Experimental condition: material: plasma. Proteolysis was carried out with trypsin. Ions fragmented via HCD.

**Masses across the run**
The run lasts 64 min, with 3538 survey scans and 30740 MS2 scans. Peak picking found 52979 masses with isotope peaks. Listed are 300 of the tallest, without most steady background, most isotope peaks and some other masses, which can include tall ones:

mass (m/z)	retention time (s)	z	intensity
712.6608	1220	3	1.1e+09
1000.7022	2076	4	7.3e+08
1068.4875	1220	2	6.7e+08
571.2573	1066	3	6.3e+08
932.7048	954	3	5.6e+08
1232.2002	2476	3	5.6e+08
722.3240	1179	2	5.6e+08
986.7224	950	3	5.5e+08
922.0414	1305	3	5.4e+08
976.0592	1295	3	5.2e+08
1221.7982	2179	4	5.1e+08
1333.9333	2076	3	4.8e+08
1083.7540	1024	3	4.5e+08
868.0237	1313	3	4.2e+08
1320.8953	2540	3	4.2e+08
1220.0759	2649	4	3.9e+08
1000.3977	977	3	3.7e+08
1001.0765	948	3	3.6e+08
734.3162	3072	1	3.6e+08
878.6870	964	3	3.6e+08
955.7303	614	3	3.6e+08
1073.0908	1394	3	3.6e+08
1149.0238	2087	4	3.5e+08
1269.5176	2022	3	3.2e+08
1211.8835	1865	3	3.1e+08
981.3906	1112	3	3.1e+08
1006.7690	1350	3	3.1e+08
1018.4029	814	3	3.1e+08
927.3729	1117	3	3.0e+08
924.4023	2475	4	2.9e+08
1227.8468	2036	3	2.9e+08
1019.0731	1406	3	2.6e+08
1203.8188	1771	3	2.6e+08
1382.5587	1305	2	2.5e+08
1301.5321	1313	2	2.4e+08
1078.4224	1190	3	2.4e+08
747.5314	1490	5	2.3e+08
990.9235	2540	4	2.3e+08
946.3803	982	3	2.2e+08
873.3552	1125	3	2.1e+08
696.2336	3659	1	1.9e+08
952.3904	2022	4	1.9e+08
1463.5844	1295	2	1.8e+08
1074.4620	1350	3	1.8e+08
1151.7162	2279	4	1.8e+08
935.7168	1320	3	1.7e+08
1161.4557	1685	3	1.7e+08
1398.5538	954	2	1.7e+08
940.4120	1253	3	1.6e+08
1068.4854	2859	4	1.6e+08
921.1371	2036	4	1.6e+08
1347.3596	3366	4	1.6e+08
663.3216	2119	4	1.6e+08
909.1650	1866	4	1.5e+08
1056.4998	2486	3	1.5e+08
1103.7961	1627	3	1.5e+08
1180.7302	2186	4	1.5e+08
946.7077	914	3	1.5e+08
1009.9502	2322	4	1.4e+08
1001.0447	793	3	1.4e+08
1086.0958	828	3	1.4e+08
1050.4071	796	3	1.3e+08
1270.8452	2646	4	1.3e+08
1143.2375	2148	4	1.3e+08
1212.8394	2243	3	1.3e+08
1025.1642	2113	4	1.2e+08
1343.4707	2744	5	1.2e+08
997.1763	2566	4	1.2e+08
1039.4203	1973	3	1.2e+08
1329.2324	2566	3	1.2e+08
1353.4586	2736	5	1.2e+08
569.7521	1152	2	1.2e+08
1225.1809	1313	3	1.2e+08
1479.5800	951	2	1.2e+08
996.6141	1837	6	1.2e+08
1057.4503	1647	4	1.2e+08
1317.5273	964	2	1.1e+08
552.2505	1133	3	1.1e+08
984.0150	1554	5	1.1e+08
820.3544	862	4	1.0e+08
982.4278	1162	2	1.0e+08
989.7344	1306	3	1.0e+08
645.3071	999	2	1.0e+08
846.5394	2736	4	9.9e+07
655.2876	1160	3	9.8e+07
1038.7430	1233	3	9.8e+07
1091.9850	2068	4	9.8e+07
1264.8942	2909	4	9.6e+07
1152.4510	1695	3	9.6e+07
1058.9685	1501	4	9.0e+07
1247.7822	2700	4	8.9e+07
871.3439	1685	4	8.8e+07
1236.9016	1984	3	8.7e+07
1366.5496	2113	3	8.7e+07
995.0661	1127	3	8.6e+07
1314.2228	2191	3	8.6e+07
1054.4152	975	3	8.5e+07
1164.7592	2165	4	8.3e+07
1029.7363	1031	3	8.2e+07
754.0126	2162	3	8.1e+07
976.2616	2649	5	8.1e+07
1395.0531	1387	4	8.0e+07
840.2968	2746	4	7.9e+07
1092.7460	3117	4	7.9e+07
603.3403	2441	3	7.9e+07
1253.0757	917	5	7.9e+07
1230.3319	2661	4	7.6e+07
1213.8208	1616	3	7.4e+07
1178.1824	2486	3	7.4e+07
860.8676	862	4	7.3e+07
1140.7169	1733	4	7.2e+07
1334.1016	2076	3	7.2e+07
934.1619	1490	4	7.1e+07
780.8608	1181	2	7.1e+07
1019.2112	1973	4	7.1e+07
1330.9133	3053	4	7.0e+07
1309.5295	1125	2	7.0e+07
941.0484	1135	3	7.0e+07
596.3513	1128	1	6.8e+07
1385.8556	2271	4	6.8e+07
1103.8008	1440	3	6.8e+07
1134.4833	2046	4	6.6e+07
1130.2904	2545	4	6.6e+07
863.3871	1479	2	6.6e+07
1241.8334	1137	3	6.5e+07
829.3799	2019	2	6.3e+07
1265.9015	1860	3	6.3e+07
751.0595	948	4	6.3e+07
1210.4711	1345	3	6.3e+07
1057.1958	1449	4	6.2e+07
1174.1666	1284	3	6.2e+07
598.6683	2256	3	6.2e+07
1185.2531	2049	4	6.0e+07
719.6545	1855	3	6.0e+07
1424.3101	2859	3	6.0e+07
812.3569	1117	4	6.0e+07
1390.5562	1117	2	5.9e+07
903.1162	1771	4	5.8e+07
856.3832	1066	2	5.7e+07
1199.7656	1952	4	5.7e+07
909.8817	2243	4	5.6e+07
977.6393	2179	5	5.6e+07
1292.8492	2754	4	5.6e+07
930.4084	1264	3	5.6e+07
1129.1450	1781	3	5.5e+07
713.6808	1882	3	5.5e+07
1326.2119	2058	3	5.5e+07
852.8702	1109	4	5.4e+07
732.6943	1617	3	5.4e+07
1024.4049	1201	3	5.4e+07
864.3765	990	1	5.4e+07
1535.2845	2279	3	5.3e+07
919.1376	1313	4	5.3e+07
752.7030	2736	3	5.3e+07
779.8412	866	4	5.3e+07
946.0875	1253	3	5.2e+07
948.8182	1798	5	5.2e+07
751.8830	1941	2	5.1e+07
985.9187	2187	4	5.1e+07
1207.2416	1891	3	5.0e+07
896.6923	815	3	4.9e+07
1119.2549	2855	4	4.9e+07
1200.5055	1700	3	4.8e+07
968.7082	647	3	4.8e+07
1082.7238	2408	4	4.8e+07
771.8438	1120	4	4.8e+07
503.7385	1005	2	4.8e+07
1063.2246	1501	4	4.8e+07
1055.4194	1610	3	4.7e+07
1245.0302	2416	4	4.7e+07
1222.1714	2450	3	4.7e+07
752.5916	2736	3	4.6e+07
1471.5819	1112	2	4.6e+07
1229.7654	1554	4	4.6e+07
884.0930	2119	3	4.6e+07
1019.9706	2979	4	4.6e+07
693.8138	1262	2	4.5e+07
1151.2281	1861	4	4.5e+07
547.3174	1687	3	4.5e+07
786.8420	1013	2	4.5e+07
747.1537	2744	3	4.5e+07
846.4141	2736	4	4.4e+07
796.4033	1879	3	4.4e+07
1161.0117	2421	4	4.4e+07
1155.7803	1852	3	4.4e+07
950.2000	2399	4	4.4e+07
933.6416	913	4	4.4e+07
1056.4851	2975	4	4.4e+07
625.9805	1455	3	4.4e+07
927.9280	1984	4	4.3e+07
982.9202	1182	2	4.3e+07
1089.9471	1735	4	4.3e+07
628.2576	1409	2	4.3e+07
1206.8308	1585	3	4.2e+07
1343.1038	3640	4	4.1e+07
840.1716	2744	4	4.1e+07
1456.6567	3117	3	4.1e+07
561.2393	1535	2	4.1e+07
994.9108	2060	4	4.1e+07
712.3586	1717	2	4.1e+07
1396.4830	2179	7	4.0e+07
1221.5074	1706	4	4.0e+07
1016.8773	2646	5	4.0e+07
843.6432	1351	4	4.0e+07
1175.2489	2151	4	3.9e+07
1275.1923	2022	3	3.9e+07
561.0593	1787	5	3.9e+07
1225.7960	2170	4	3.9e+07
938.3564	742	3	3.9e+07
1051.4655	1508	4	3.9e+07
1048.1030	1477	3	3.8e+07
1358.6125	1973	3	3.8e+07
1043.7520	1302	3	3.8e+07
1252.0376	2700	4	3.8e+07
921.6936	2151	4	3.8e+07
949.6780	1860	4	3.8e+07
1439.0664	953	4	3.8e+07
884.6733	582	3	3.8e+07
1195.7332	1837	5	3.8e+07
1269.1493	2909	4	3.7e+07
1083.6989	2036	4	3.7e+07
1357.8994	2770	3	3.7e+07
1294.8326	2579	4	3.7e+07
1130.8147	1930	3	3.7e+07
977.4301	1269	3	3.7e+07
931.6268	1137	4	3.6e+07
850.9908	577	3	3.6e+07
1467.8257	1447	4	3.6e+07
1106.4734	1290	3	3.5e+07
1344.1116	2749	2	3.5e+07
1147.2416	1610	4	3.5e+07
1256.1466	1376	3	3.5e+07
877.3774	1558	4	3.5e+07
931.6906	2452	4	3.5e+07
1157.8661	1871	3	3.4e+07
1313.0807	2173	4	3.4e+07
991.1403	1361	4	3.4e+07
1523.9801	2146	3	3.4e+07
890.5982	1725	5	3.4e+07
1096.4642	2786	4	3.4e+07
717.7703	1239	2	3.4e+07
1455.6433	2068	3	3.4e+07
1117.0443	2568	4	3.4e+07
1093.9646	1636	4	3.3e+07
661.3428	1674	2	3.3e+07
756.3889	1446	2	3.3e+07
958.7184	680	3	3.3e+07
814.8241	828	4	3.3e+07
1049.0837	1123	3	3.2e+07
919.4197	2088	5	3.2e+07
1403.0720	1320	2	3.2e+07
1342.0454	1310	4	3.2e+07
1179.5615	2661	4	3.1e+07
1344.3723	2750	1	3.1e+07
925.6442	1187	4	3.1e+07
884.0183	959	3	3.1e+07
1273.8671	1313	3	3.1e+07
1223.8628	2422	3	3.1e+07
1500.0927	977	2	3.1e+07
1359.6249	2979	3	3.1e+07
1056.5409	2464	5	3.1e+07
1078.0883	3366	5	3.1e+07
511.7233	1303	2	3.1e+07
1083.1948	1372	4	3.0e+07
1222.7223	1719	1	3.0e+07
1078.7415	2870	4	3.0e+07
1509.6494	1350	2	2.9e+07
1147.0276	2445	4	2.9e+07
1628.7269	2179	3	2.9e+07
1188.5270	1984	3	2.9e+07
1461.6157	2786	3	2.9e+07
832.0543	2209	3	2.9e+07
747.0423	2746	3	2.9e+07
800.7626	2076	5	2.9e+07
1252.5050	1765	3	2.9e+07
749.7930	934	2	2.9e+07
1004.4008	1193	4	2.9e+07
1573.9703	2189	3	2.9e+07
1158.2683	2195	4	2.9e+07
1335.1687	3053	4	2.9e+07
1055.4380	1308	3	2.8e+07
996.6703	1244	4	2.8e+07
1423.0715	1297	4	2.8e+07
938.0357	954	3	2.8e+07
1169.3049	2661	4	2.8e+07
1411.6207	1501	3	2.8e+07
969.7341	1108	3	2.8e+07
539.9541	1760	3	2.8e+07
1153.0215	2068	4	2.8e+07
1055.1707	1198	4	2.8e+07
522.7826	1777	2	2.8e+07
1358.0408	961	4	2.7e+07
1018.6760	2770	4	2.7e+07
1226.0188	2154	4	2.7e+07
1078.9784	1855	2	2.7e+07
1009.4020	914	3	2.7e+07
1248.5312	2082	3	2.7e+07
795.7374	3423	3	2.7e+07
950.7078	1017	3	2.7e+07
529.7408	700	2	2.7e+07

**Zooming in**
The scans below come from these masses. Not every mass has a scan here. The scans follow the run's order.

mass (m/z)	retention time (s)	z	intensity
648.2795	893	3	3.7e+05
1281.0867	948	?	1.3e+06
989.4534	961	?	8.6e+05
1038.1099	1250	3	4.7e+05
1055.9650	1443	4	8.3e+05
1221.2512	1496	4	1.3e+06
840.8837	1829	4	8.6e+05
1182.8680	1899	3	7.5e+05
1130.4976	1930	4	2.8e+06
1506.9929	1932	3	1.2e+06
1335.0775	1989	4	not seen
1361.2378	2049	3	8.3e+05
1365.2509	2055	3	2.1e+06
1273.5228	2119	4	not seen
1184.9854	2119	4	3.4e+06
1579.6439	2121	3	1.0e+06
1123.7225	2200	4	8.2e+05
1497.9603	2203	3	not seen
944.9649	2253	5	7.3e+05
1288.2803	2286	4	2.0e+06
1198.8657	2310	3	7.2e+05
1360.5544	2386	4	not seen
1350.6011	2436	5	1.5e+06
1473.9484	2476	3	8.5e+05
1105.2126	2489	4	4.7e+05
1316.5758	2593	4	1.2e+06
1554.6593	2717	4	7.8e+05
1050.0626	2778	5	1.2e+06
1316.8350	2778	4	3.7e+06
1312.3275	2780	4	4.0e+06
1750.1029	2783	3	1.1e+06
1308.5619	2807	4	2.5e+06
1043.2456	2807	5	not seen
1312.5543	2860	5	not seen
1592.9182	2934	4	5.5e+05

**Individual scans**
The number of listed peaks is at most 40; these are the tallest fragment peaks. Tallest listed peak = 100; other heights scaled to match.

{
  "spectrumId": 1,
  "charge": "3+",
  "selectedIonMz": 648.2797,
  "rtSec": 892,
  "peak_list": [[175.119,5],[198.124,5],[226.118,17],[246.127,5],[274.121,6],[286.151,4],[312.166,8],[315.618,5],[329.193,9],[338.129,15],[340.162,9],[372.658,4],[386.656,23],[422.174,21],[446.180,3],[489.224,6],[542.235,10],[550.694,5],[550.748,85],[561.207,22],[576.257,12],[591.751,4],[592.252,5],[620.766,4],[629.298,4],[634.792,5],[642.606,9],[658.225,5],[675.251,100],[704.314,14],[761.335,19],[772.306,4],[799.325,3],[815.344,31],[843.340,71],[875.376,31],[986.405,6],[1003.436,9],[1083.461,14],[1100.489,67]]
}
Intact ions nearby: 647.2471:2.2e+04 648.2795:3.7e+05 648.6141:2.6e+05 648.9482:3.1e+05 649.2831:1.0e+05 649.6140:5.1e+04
Rank 1: REC[+57.0215]DNPAPQNGGASC[+57.0215]PGR [0.99]
Fragment annotation:
175.119	y1
329.193	y3
489.224	y4
576.257	y5
704.314	y7
761.335	y8
875.376	y9
1003.436	y10
1100.489	y11
550.748	y11++
634.792	y13++
286.151	b2
446.180	b3
561.207	b4
675.251	b5
338.129	b5++
772.306	b6
386.656	b6++
843.340	b7
422.174	b7++
591.751	b10++
312.166	y3-NH3
372.658	y8-NH3++
986.405	y10-NH3
1083.461	y11-NH3
542.235	y11-NH3++
658.225	b5-NH3
815.344	a7
642.606	p-NH3+++
198.124	int. PQ-CO
226.118	int. PQ
340.162	int. PQN
592.252	b10++ 13C

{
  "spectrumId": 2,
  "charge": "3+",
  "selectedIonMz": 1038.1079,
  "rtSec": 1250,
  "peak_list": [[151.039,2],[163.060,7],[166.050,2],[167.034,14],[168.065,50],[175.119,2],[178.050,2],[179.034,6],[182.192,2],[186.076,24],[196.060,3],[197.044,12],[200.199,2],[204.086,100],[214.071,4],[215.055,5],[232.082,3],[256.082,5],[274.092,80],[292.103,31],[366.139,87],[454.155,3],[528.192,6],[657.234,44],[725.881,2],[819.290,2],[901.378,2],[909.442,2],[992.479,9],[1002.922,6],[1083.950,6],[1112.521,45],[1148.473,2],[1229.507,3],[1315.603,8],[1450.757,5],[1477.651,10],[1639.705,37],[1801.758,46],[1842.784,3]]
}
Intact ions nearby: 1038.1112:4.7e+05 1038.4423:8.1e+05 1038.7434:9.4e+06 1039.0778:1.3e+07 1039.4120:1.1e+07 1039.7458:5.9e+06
Rank 1: no reliable match

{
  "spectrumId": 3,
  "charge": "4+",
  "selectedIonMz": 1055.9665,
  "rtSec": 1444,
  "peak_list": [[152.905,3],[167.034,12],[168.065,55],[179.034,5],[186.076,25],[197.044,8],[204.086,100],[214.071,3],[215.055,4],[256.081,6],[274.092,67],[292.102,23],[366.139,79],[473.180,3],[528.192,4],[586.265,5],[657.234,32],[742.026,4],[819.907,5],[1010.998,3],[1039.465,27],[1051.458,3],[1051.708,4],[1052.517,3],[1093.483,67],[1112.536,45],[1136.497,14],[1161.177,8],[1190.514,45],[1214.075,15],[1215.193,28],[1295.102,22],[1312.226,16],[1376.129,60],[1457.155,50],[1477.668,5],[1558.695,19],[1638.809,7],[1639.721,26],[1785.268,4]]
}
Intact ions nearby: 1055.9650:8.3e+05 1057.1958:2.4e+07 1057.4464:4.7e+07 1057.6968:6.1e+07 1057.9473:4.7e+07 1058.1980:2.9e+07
Rank 1: unassigned

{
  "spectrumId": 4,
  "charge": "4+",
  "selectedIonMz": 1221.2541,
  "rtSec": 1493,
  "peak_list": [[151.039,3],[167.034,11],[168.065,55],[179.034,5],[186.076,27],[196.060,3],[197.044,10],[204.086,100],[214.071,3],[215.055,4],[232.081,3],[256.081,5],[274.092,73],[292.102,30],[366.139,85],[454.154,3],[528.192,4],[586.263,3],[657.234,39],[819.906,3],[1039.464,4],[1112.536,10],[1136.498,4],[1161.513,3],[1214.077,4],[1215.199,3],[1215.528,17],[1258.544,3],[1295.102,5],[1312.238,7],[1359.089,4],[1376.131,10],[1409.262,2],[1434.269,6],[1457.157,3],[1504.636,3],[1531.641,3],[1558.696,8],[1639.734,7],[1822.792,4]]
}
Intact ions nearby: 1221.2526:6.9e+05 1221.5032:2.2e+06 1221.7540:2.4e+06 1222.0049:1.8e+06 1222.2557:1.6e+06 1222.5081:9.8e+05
Rank 1: none found

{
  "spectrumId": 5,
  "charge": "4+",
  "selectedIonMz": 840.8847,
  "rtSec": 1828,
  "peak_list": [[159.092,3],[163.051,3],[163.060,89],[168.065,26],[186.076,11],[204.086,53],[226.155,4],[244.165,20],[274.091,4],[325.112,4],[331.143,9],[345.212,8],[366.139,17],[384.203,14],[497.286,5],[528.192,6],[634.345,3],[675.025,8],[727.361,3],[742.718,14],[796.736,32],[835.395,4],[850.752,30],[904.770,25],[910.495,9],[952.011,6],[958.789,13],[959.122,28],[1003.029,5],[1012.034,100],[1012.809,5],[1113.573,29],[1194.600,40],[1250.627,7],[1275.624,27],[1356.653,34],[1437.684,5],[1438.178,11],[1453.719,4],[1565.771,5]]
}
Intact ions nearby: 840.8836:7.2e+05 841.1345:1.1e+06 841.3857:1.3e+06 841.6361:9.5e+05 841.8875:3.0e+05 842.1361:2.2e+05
Rank 1: VFHIHNESWVLLTPK plus an N-glycan near 1541 Da; its composition is open [0.90]
Fragment annotation:
244.165	y2
345.212	y3
384.203	b3
497.286	b4
634.345	b5
226.155	y2-H2O
168.065	HexNAc-2H2O
186.076	HexNAc-H2O
204.086	HexNAc
366.139	HexHexNAc
528.192	Hex2HexNAc
675.025	Y1+++
742.718	Y2+++
796.736	Y3+++
850.752	Y4+++
904.770	Y5+++
910.495	Y0++
1012.034	Y1++
1113.573	Y2++
1194.600	Y3++
1275.624	Y4++
1356.653	Y5++
159.092	imm. W

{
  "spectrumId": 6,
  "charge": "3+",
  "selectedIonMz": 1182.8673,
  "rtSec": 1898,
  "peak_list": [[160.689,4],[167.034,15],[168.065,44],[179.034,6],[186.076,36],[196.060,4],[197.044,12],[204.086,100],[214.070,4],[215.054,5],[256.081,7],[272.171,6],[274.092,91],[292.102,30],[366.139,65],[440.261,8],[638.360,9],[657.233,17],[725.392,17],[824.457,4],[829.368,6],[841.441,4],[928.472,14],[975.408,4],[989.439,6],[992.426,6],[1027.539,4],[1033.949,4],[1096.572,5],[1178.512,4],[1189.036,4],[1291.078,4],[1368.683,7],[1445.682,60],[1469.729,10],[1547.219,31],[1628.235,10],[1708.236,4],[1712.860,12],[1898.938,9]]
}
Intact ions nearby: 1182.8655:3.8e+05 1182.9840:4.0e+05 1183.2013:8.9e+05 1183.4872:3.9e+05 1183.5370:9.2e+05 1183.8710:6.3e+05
Rank 1: NLM[+15.9949]AMAQETGDNLY[+79.9663]WGSVTGSQSNAVSPTPAPR [0.80]
Fragment annotation:
272.171	y2
440.261	y4
638.360	y6
725.392	y7
824.457	y8
1096.572	y11
1368.683	y14
1469.729	y15
1712.860	y18
1898.938	y19
1708.236	y32-NH3++

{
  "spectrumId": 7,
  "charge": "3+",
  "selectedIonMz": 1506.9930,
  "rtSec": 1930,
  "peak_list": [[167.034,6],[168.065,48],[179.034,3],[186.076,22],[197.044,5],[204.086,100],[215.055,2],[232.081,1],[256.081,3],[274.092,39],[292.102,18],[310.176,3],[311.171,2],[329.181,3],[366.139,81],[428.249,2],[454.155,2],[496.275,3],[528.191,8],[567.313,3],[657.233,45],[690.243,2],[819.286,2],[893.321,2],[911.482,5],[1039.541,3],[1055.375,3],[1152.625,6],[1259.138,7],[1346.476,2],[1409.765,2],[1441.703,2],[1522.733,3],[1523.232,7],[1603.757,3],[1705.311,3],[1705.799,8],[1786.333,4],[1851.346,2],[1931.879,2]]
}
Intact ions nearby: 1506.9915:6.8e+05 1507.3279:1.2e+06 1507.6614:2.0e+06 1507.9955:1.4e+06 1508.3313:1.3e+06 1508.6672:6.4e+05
Rank 1: VTQVYAEN[+2204.7724]GTVLQGSTVASVYK [0.90]
Fragment annotation:
310.176	y2
496.275	y4
567.313	y5
911.482	y9
1039.541	y10
1152.625	y11
1409.765	y14
329.181	b3
428.249	b4
311.171	b3-H2O
168.065	HexNAc-2H2O
186.076	HexNAc-H2O
204.086	HexNAc
274.092	NeuAc-H2O
292.102	NeuAc
366.139	HexHexNAc
528.191	Hex2HexNAc
657.233	HexHexNAcNeuAc
1259.138	Y1++
1441.703	Y3++
1522.733	Y4++
1603.757	Y5++
1523.232	Y4++ 13C

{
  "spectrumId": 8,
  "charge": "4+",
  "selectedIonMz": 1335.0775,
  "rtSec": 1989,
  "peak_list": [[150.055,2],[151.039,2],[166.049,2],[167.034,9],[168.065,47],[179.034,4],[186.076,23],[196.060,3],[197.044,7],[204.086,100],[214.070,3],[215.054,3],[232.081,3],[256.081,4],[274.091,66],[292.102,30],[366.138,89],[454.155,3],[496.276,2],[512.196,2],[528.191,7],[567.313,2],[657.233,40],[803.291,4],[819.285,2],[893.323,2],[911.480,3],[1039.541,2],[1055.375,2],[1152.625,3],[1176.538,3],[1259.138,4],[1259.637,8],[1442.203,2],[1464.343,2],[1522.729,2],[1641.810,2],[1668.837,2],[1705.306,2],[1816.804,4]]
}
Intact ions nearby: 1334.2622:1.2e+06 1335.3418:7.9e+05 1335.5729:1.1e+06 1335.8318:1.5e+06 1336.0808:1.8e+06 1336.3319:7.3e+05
Rank 1: VTQVYAENGTVLQGSTVASVYK with an N-glycan of about 3023 Da, composition not settled [0.90]
Fragment annotation:
496.276	y4
567.313	y5
911.480	y9
1039.541	y10
1152.625	y11
168.065	HexNAc-2H2O
186.076	HexNAc-H2O
204.086	HexNAc
274.091	NeuAc-H2O
292.102	NeuAc
366.138	HexHexNAc
528.191	Hex2HexNAc
657.233	HexHexNAcNeuAc
1259.138	Y1++
1522.729	Y4++
1259.637	Y1++ 13C

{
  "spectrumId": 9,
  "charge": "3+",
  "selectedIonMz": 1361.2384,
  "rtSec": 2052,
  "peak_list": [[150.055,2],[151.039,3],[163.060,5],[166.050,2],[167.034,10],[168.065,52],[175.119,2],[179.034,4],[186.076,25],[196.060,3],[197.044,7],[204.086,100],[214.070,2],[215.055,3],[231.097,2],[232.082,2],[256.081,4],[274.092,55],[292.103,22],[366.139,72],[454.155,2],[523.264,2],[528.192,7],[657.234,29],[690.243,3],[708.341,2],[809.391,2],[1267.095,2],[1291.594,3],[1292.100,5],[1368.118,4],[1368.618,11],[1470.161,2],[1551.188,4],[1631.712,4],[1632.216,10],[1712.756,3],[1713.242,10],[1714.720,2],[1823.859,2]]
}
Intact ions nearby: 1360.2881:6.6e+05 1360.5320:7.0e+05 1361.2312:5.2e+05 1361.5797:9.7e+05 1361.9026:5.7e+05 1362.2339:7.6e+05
Rank 1: TELFSSSC[+57.0215]PGGIMLN[+1548.5448]ETGQGYQR selected as M+1 [0.90]
Fragment annotation:
175.119	y1
523.264	y4
708.341	y6
809.391	y7
231.097	b2
168.065	HexNAc-2H2O
186.076	HexNAc-H2O
204.086	HexNAc
274.092	NeuAc-H2O
292.103	NeuAc
366.139	HexHexNAc
528.192	Hex2HexNAc
657.234	HexHexNAcNeuAc
1368.118	Y1++
1631.712	Y4++
1368.618	Y1++ 13C
1632.216	Y4++ 13C

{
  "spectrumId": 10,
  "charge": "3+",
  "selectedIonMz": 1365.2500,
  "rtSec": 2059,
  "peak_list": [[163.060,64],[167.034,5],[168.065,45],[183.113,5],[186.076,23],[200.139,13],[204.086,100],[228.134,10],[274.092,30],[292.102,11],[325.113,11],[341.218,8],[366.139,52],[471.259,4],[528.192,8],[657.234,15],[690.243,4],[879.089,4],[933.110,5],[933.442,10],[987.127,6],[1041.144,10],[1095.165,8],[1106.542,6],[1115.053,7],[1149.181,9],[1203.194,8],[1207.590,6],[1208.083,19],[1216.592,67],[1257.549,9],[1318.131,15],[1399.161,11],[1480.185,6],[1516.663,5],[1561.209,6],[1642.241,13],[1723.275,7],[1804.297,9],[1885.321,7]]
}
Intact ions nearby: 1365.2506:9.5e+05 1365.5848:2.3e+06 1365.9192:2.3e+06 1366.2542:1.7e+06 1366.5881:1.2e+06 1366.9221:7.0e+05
Rank 1: unknown

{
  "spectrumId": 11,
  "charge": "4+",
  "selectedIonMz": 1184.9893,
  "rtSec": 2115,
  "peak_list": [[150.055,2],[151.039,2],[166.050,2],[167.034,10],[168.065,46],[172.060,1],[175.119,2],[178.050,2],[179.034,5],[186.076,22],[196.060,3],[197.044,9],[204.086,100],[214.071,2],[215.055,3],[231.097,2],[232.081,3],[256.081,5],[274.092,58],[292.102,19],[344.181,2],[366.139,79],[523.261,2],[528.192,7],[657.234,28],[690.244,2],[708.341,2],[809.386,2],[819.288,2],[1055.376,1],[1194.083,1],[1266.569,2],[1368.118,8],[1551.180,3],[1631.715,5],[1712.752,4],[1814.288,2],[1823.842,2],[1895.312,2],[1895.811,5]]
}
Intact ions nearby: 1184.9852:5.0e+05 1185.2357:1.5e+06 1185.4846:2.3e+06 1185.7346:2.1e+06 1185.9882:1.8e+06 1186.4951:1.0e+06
Rank 1: TELFSSSC[+57.0215]PGGIMLN[+2204.7724]ETGQGYQR [0.90]
Fragment annotation:
175.119	y1
523.261	y4
708.341	y6
809.386	y7
231.097	b2
344.181	b3
168.065	HexNAc-2H2O
186.076	HexNAc-H2O
204.086	HexNAc
274.092	NeuAc-H2O
292.102	NeuAc
366.139	HexHexNAc
528.192	Hex2HexNAc
657.234	HexHexNAcNeuAc
1266.569	Y0++
1368.118	Y1++
1631.715	Y4++

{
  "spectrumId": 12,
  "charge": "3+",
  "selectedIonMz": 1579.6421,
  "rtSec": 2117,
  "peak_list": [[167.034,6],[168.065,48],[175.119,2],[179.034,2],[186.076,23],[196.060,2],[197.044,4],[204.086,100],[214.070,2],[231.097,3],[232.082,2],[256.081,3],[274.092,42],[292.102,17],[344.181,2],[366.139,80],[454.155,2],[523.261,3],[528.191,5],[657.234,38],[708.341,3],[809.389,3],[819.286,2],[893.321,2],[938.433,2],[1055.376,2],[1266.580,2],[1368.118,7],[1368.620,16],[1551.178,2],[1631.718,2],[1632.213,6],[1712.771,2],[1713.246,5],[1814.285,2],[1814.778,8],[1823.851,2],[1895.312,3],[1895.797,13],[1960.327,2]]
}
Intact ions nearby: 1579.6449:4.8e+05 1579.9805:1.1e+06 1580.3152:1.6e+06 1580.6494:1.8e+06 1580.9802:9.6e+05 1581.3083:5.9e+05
Rank 1: TELFSSSC[+57.0215]PGGIMLN[+2204.7724]ETGQGYQR [0.90]
Fragment annotation:
175.119	y1
523.261	y4
708.341	y6
809.389	y7
938.433	y8
231.097	b2
344.181	b3
168.065	HexNAc-2H2O
186.076	HexNAc-H2O
204.086	HexNAc
274.092	NeuAc-H2O
292.102	NeuAc
366.139	HexHexNAc
528.191	Hex2HexNAc
657.234	HexHexNAcNeuAc
1266.580	Y0++
1368.118	Y1++
1631.718	Y4++
1368.620	Y1++ 13C
1632.213	Y4++ 13C

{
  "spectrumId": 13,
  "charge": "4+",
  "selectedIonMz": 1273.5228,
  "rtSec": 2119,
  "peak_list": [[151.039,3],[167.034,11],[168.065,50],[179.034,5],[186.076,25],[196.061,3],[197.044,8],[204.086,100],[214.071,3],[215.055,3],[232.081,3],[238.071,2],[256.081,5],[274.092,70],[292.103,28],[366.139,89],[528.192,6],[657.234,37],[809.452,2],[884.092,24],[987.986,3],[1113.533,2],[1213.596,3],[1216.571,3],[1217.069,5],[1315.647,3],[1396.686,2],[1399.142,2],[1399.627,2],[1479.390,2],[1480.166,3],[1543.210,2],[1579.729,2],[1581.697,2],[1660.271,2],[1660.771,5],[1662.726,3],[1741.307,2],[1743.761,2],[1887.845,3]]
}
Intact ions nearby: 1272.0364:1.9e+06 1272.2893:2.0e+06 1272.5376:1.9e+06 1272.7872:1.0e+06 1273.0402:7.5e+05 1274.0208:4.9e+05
Rank 1: no confident match

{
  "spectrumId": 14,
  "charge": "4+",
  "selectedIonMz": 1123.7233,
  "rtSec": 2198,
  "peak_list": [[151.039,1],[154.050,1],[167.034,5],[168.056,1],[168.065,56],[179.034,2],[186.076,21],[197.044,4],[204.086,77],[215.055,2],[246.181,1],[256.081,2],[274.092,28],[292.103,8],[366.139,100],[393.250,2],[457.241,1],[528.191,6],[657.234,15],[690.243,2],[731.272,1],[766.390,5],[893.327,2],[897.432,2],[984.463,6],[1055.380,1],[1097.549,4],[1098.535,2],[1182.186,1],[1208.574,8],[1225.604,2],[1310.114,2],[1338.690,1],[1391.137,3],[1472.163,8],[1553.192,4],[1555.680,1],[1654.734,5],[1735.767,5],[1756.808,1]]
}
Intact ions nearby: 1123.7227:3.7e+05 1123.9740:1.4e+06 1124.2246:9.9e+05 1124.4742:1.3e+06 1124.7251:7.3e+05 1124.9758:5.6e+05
Rank 1: TLN[+2278.8092]QSSDELQLSMGNAMFVK [0.90]
Fragment annotation:
246.181	y2
393.250	y3
766.390	y7
897.432	y8
984.463	y9
1097.549	y10
1225.604	y11
1338.690	y12
1756.808	y16
457.241	b4
1208.574	y11-NH3
168.065	HexNAc-2H2O
186.076	HexNAc-H2O
204.086	HexNAc
274.092	NeuAc-H2O
292.103	NeuAc
366.139	HexHexNAc
528.191	Hex2HexNAc
657.234	HexHexNAcNeuAc
1310.114	Y2++
1391.137	Y3++
1472.163	Y4++
1553.192	Y5++

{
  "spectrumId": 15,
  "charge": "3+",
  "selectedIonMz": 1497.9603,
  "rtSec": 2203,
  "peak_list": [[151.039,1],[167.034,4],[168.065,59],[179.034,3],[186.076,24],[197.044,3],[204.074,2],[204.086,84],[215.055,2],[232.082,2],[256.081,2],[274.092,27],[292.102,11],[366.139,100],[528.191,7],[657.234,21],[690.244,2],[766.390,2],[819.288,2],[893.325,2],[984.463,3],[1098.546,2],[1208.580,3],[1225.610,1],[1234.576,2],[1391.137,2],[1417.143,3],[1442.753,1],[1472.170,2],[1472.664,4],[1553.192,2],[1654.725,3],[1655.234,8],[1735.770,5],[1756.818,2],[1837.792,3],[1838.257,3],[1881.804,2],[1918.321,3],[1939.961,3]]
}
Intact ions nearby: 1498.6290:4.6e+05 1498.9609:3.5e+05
Rank 1: TLN[+2278.8092]QSSDELQLSMGNAMFVK [0.90]
Fragment annotation:
766.390	y7
984.463	y9
1225.610	y11
1756.818	y16
1208.580	y11-NH3
168.065	HexNAc-2H2O
186.076	HexNAc-H2O
204.086	HexNAc
274.092	NeuAc-H2O
292.102	NeuAc
366.139	HexHexNAc
528.191	Hex2HexNAc
657.234	HexHexNAcNeuAc
1391.137	Y3++
1472.170	Y4++
1553.192	Y5++
1472.664	Y4++ 13C

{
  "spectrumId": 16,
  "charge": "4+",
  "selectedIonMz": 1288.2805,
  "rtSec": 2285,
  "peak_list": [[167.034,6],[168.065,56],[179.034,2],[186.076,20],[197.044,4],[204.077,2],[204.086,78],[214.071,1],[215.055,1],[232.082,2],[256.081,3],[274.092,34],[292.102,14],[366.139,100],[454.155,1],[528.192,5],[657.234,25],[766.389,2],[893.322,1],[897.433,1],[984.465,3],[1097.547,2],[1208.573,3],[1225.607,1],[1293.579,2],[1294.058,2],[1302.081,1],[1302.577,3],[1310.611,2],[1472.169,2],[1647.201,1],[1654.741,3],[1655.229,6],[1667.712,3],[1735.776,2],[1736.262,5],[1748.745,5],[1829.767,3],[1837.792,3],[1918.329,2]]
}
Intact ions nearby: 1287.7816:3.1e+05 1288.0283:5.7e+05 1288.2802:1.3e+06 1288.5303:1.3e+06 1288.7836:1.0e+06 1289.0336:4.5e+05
Rank 1: no peptide assigned

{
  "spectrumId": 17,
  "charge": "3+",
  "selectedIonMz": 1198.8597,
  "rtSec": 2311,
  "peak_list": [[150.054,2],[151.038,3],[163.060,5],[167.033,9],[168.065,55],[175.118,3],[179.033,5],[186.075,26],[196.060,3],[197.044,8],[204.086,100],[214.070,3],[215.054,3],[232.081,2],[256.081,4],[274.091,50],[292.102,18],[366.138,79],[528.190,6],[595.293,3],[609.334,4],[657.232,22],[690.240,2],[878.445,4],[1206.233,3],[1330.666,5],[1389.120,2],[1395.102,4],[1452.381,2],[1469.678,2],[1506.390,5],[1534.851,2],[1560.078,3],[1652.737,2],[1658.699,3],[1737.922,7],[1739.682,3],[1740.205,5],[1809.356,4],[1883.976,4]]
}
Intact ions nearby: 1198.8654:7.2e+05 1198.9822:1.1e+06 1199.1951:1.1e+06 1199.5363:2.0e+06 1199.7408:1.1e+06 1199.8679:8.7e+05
Rank 1: none found

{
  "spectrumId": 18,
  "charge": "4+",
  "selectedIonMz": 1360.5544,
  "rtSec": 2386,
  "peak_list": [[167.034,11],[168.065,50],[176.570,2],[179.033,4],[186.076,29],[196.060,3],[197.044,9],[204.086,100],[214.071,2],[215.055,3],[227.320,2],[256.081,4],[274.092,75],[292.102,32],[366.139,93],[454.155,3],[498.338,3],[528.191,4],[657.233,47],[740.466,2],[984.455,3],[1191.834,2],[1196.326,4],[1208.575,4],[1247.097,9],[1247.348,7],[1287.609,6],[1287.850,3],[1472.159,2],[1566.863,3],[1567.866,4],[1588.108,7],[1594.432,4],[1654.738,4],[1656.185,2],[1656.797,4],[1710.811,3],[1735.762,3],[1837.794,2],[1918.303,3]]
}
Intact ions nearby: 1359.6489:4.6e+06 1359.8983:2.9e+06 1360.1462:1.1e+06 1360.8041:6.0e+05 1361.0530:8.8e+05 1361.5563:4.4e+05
Rank 1: none found

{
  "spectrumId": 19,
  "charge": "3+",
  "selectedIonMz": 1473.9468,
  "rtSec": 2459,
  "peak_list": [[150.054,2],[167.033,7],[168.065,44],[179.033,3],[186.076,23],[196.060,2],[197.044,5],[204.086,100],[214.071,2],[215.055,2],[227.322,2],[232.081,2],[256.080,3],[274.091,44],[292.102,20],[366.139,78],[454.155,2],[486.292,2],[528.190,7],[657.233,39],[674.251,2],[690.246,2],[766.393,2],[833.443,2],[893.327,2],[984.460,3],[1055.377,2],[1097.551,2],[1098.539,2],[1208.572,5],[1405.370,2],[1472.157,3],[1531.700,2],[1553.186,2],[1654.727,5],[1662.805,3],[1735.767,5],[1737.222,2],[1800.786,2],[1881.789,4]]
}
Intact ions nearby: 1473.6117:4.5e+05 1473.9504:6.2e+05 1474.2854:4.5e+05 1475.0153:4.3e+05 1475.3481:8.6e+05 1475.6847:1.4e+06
Rank 1: no peptide assigned

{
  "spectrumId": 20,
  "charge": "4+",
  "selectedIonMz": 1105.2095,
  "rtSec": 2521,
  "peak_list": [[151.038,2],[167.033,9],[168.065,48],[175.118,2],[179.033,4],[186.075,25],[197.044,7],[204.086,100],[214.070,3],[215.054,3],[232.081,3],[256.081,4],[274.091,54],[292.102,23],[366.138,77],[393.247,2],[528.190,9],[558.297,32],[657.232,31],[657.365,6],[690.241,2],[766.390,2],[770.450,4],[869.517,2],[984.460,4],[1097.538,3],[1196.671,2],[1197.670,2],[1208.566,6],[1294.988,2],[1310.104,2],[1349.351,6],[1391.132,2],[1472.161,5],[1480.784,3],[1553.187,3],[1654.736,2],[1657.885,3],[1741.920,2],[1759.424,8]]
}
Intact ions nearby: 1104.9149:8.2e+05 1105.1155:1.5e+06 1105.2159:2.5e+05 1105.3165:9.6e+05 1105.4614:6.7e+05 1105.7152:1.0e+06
Rank 1: TLN[+2204.7724]QSSDELQLSMGNAMFVK [0.90]
Fragment annotation:
393.247	y3
766.390	y7
984.460	y9
1097.538	y10
1208.566	y11-NH3
168.065	HexNAc-2H2O
186.075	HexNAc-H2O
204.086	HexNAc
274.091	NeuAc-H2O
292.102	NeuAc
366.138	HexHexNAc
528.190	Hex2HexNAc
657.232	HexHexNAcNeuAc
1310.104	Y2++
1391.132	Y3++
1472.161	Y4++
1553.187	Y5++

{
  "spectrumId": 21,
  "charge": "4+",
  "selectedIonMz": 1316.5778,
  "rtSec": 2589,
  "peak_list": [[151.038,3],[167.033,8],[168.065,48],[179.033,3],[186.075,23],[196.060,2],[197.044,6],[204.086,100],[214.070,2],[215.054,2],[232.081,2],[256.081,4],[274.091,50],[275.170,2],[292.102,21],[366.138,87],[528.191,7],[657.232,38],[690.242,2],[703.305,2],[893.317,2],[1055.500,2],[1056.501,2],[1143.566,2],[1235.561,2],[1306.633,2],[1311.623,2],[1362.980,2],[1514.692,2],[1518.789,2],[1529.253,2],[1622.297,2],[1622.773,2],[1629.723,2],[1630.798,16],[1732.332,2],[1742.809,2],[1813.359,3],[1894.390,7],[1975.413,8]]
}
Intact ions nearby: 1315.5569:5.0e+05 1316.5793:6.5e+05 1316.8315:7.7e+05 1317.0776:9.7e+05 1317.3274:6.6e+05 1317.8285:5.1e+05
Rank 1: unassigned

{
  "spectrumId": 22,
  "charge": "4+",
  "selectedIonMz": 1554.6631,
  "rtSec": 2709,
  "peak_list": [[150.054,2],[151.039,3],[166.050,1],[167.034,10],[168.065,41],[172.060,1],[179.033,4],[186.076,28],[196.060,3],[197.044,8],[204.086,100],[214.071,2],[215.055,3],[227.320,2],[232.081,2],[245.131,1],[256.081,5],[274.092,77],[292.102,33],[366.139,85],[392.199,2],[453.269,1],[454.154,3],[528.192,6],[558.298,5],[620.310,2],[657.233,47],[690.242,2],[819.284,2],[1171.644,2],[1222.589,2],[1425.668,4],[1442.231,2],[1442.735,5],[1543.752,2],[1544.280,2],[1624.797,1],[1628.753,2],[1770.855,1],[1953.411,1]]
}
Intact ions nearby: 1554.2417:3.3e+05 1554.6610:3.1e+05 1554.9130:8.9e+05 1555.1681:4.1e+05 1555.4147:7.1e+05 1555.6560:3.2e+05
Rank 1: MLFVEPILEVSSLPTTNSTTNSATK plus an N-glycan near 3535 Da; its composition is open [0.90]
Fragment annotation:
1222.589	y12
245.131	b2
392.199	b3
620.310	b5
1171.644	b10
168.065	HexNAc-2H2O
186.076	HexNAc-H2O
204.086	HexNAc
274.092	NeuAc-H2O
292.102	NeuAc
366.139	HexHexNAc
528.192	Hex2HexNAc
657.233	HexHexNAcNeuAc
1442.231	Y1++
1624.797	Y3++
453.269	int. EPIL
1442.735	Y1++ 13C

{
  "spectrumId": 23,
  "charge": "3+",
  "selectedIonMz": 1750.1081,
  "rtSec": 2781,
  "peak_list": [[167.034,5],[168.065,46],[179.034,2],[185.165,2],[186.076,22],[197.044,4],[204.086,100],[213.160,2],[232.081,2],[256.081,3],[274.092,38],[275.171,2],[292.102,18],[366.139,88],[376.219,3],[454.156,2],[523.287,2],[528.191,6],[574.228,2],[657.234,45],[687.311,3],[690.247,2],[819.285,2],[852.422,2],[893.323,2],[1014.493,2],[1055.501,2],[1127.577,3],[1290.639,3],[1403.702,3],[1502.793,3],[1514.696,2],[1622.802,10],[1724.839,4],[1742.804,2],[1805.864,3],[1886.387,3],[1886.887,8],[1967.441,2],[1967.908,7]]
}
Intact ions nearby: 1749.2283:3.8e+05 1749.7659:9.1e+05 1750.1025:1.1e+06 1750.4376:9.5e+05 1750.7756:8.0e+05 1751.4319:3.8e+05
Rank 1: IVLDPSGSMNIYLVLDGSDSIGASN[+2204.7724]FTGAK selected as M+2 [0.90]
Fragment annotation:
275.171	y3
376.219	y4
523.287	y5
852.422	y9
213.160	b2
1014.493	b10
1127.577	b11
1290.639	b12
1502.793	b14
185.165	a2
168.065	HexNAc-2H2O
186.076	HexNAc-H2O
204.086	HexNAc
274.092	NeuAc-H2O
292.102	NeuAc
366.139	HexHexNAc
528.191	Hex2HexNAc
657.234	HexHexNAcNeuAc
1622.802	Y1++
1886.387	Y4++
574.228	int. PSGSMN
1886.887	Y4++ 13C

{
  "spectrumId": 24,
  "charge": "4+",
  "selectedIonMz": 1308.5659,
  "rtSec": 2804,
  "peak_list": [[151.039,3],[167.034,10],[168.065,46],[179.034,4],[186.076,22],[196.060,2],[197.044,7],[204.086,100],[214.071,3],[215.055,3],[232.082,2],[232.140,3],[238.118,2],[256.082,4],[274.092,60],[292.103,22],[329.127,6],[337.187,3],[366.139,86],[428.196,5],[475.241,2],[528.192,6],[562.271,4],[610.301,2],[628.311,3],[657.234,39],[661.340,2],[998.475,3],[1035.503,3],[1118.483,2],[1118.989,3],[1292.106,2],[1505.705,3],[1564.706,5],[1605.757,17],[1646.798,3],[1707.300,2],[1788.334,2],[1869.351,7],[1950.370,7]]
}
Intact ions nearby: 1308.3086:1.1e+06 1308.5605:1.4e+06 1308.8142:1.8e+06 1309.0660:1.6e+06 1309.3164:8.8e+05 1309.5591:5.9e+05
Rank 1: SIPAC[+57.0215]VPWSPYLFQPNDTC[+57.0215]IVSGWGR plus an N-glycan near 2223 Da; its composition is open, taking the precursor as the M+1 isotope peak [0.90]
Fragment annotation:
232.140	y2
475.241	y4
562.271	y5
661.340	y6
1035.503	y9
628.311	b6
998.475	b9
1646.798	b14
610.301	b6-H2O
168.065	HexNAc-2H2O
186.076	HexNAc-H2O
204.086	HexNAc
366.139	HexHexNAc
528.192	Hex2HexNAc
1605.757	Y1++
1707.300	Y2++
1869.351	Y4++
1950.370	Y5++
329.127	int. PAC[+57.0215]
428.196	int. PAC[+57.0215]V

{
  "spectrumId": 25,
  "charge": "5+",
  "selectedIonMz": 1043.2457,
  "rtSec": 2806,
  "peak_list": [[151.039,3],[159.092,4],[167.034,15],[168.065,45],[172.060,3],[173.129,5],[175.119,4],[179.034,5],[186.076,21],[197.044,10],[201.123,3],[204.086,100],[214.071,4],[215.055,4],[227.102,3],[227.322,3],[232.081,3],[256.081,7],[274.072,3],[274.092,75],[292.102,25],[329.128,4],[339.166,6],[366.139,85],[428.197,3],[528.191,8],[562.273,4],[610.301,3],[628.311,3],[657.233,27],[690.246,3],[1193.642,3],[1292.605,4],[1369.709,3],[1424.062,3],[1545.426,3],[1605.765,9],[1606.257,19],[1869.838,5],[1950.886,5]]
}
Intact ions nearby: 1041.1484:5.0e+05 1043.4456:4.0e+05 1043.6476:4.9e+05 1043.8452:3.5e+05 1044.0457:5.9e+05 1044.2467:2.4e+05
Rank 1: unassigned

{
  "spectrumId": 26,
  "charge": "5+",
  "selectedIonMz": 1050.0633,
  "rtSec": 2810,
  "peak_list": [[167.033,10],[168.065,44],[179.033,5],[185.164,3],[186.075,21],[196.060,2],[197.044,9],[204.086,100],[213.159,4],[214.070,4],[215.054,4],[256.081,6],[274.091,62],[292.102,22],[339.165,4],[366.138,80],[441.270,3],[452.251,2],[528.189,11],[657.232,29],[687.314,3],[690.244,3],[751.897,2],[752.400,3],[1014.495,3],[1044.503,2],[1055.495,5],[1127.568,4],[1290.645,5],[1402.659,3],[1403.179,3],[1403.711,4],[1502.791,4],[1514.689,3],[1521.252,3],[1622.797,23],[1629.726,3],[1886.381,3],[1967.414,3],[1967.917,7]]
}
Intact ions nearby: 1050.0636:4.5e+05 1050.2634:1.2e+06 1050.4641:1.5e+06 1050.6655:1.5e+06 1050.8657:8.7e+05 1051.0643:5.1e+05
Rank 1: IVLDPSGSMNIYLVLDGSDSIGASN[+2204.7724]FTGAK [0.90]
Fragment annotation:
213.159	b2
441.270	b4
1014.495	b10
1127.568	b11
1290.645	b12
1403.711	b13
1502.791	b14
185.164	a2
168.065	HexNAc-2H2O
186.075	HexNAc-H2O
204.086	HexNAc
274.091	NeuAc-H2O
292.102	NeuAc
366.138	HexHexNAc
528.189	Hex2HexNAc
657.232	HexHexNAcNeuAc
1521.252	Y0++
1622.797	Y1++
1886.381	Y4++
1967.414	Y5++
1967.917	Y5++ 13C

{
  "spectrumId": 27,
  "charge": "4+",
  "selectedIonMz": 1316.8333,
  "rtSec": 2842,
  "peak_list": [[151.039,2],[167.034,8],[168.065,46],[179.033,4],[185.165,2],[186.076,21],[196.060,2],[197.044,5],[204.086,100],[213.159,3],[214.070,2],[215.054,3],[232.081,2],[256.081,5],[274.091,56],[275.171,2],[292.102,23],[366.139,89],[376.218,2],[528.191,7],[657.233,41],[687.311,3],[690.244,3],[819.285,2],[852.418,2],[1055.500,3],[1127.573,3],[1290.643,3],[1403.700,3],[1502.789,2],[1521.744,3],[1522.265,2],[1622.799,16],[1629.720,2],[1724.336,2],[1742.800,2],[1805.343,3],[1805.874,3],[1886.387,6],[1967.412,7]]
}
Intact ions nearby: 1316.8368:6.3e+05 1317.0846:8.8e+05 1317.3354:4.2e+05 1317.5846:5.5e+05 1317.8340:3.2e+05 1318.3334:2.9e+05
Rank 1: IVLDPSGSMNIYLVLDGSDSIGASNFTGAK carrying about 2223 Da of N-glycan of unsettled composition [0.90]
Fragment annotation:
275.171	y3
376.218	y4
852.418	y9
213.159	b2
1127.573	b11
1290.643	b12
1502.789	b14
185.165	a2
168.065	HexNAc-2H2O
186.076	HexNAc-H2O
204.086	HexNAc
366.139	HexHexNAc
528.191	Hex2HexNAc
1622.799	Y1++
1724.336	Y2++
1886.387	Y4++
1967.412	Y5++

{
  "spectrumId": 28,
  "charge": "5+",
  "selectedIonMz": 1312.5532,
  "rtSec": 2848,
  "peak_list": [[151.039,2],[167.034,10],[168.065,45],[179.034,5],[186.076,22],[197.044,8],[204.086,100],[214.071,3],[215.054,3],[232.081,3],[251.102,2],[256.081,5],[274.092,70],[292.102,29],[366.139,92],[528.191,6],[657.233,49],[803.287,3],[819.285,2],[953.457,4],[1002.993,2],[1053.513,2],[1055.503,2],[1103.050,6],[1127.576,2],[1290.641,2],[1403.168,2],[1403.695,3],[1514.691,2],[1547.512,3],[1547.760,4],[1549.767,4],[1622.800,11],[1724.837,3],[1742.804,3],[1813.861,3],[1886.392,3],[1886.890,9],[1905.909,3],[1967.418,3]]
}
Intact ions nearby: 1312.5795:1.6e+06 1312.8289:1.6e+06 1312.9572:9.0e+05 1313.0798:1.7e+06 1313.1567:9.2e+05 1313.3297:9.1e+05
Rank 1: unidentified

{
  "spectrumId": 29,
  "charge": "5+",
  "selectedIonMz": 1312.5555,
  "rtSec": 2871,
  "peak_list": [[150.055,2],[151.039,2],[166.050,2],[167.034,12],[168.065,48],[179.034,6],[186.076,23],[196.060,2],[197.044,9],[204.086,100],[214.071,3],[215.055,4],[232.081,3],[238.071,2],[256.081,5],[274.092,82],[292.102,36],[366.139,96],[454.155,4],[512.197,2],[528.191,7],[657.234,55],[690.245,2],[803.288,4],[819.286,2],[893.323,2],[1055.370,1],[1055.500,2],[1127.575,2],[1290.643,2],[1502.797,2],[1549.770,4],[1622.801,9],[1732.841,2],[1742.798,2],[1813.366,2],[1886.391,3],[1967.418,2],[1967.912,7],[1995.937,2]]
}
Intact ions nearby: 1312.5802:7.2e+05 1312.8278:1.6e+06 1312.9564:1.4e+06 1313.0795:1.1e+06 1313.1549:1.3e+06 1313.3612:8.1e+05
Rank 1: unknown

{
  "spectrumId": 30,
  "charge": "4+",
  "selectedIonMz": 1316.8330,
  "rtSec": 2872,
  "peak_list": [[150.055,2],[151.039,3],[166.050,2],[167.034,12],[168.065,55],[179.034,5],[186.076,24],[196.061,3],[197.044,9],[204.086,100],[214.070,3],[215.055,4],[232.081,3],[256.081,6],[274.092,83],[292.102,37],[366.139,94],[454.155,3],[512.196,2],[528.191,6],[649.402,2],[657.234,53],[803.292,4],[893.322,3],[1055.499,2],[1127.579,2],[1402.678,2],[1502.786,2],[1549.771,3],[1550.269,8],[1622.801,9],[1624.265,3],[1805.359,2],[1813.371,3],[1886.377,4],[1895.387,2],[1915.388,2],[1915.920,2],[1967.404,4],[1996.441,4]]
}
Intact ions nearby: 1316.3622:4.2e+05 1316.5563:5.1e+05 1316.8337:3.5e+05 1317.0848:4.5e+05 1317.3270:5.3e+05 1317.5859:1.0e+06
Rank 1: not identified

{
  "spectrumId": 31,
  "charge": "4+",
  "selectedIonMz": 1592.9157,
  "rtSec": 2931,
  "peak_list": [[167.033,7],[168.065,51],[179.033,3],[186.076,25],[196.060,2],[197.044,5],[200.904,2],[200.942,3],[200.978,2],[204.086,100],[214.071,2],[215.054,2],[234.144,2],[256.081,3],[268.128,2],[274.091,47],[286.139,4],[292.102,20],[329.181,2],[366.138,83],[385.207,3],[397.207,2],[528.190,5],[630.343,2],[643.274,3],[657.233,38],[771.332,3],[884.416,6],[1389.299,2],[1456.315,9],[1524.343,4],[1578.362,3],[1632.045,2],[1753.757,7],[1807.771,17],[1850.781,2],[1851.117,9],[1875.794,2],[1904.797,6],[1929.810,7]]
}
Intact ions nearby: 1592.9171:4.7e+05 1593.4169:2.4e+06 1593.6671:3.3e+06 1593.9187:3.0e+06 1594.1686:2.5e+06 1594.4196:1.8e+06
Rank 1: not identified

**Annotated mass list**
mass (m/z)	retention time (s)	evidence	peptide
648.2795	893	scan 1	REC[+57.0215]DNPAPQNGGASC[+57.0215]PGR
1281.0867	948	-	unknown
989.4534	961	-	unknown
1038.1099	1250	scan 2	unknown
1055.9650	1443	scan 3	unknown
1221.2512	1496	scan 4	unknown
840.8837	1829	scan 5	VFHIHNESWVLLTPK with an N-glycan of about 1541 Da, composition not settled
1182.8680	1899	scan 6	NLM[+15.9949]AMAQETGDNLY[+79.9663]WGSVTGSQSNAVSPTPAPR (uncertain)
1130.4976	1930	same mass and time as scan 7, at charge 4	VTQVYAEN[+2204.7724]GTVLQGSTVASVYK
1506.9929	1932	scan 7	VTQVYAEN[+2204.7724]GTVLQGSTVASVYK
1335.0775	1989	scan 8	VTQVYAENGTVLQGSTVASVYK, glycosylated (about 3023 Da of glycan, composition uncertain)
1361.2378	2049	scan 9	TELFSSSC[+57.0215]PGGIMLN[+1548.5448]ETGQGYQR selected as M+1
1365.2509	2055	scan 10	unknown
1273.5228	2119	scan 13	unknown
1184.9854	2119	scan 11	TELFSSSC[+57.0215]PGGIMLN[+2204.7724]ETGQGYQR
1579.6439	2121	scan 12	TELFSSSC[+57.0215]PGGIMLN[+2204.7724]ETGQGYQR
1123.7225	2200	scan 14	TLN[+2278.8092]QSSDELQLSMGNAMFVK
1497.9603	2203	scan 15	TLN[+2278.8092]QSSDELQLSMGNAMFVK
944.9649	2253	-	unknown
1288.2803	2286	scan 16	unknown
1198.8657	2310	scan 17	unknown
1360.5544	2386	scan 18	unknown
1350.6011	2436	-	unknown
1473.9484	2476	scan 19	unknown
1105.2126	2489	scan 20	TLN[+2204.7724]QSSDELQLSMGNAMFVK
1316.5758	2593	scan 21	unknown
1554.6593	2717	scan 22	MLFVEPILEVSSLPTTNSTTNSATK carrying about 3535 Da of N-glycan of unsettled composition
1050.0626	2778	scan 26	IVLDPSGSMNIYLVLDGSDSIGASN[+2204.7724]FTGAK
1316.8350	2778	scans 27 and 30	IVLDPSGSMNIYLVLDGSDSIGASNFTGAK carrying about 2223 Da of N-glycan of unsettled composition
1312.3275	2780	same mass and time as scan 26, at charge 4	IVLDPSGSMNIYLVLDGSDSIGASN[+2204.7724]FTGAK
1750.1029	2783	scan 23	IVLDPSGSMNIYLVLDGSDSIGASN[+2204.7724]FTGAK selected as M+2
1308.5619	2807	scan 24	SIPAC[+57.0215]VPWSPYLFQPNDTC[+57.0215]IVSGWGR carrying about 2223 Da of N-glycan of unsettled composition, taking the precursor as the M+1 isotope peak
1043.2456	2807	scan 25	unknown
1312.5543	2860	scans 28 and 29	unknown
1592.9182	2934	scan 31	unknown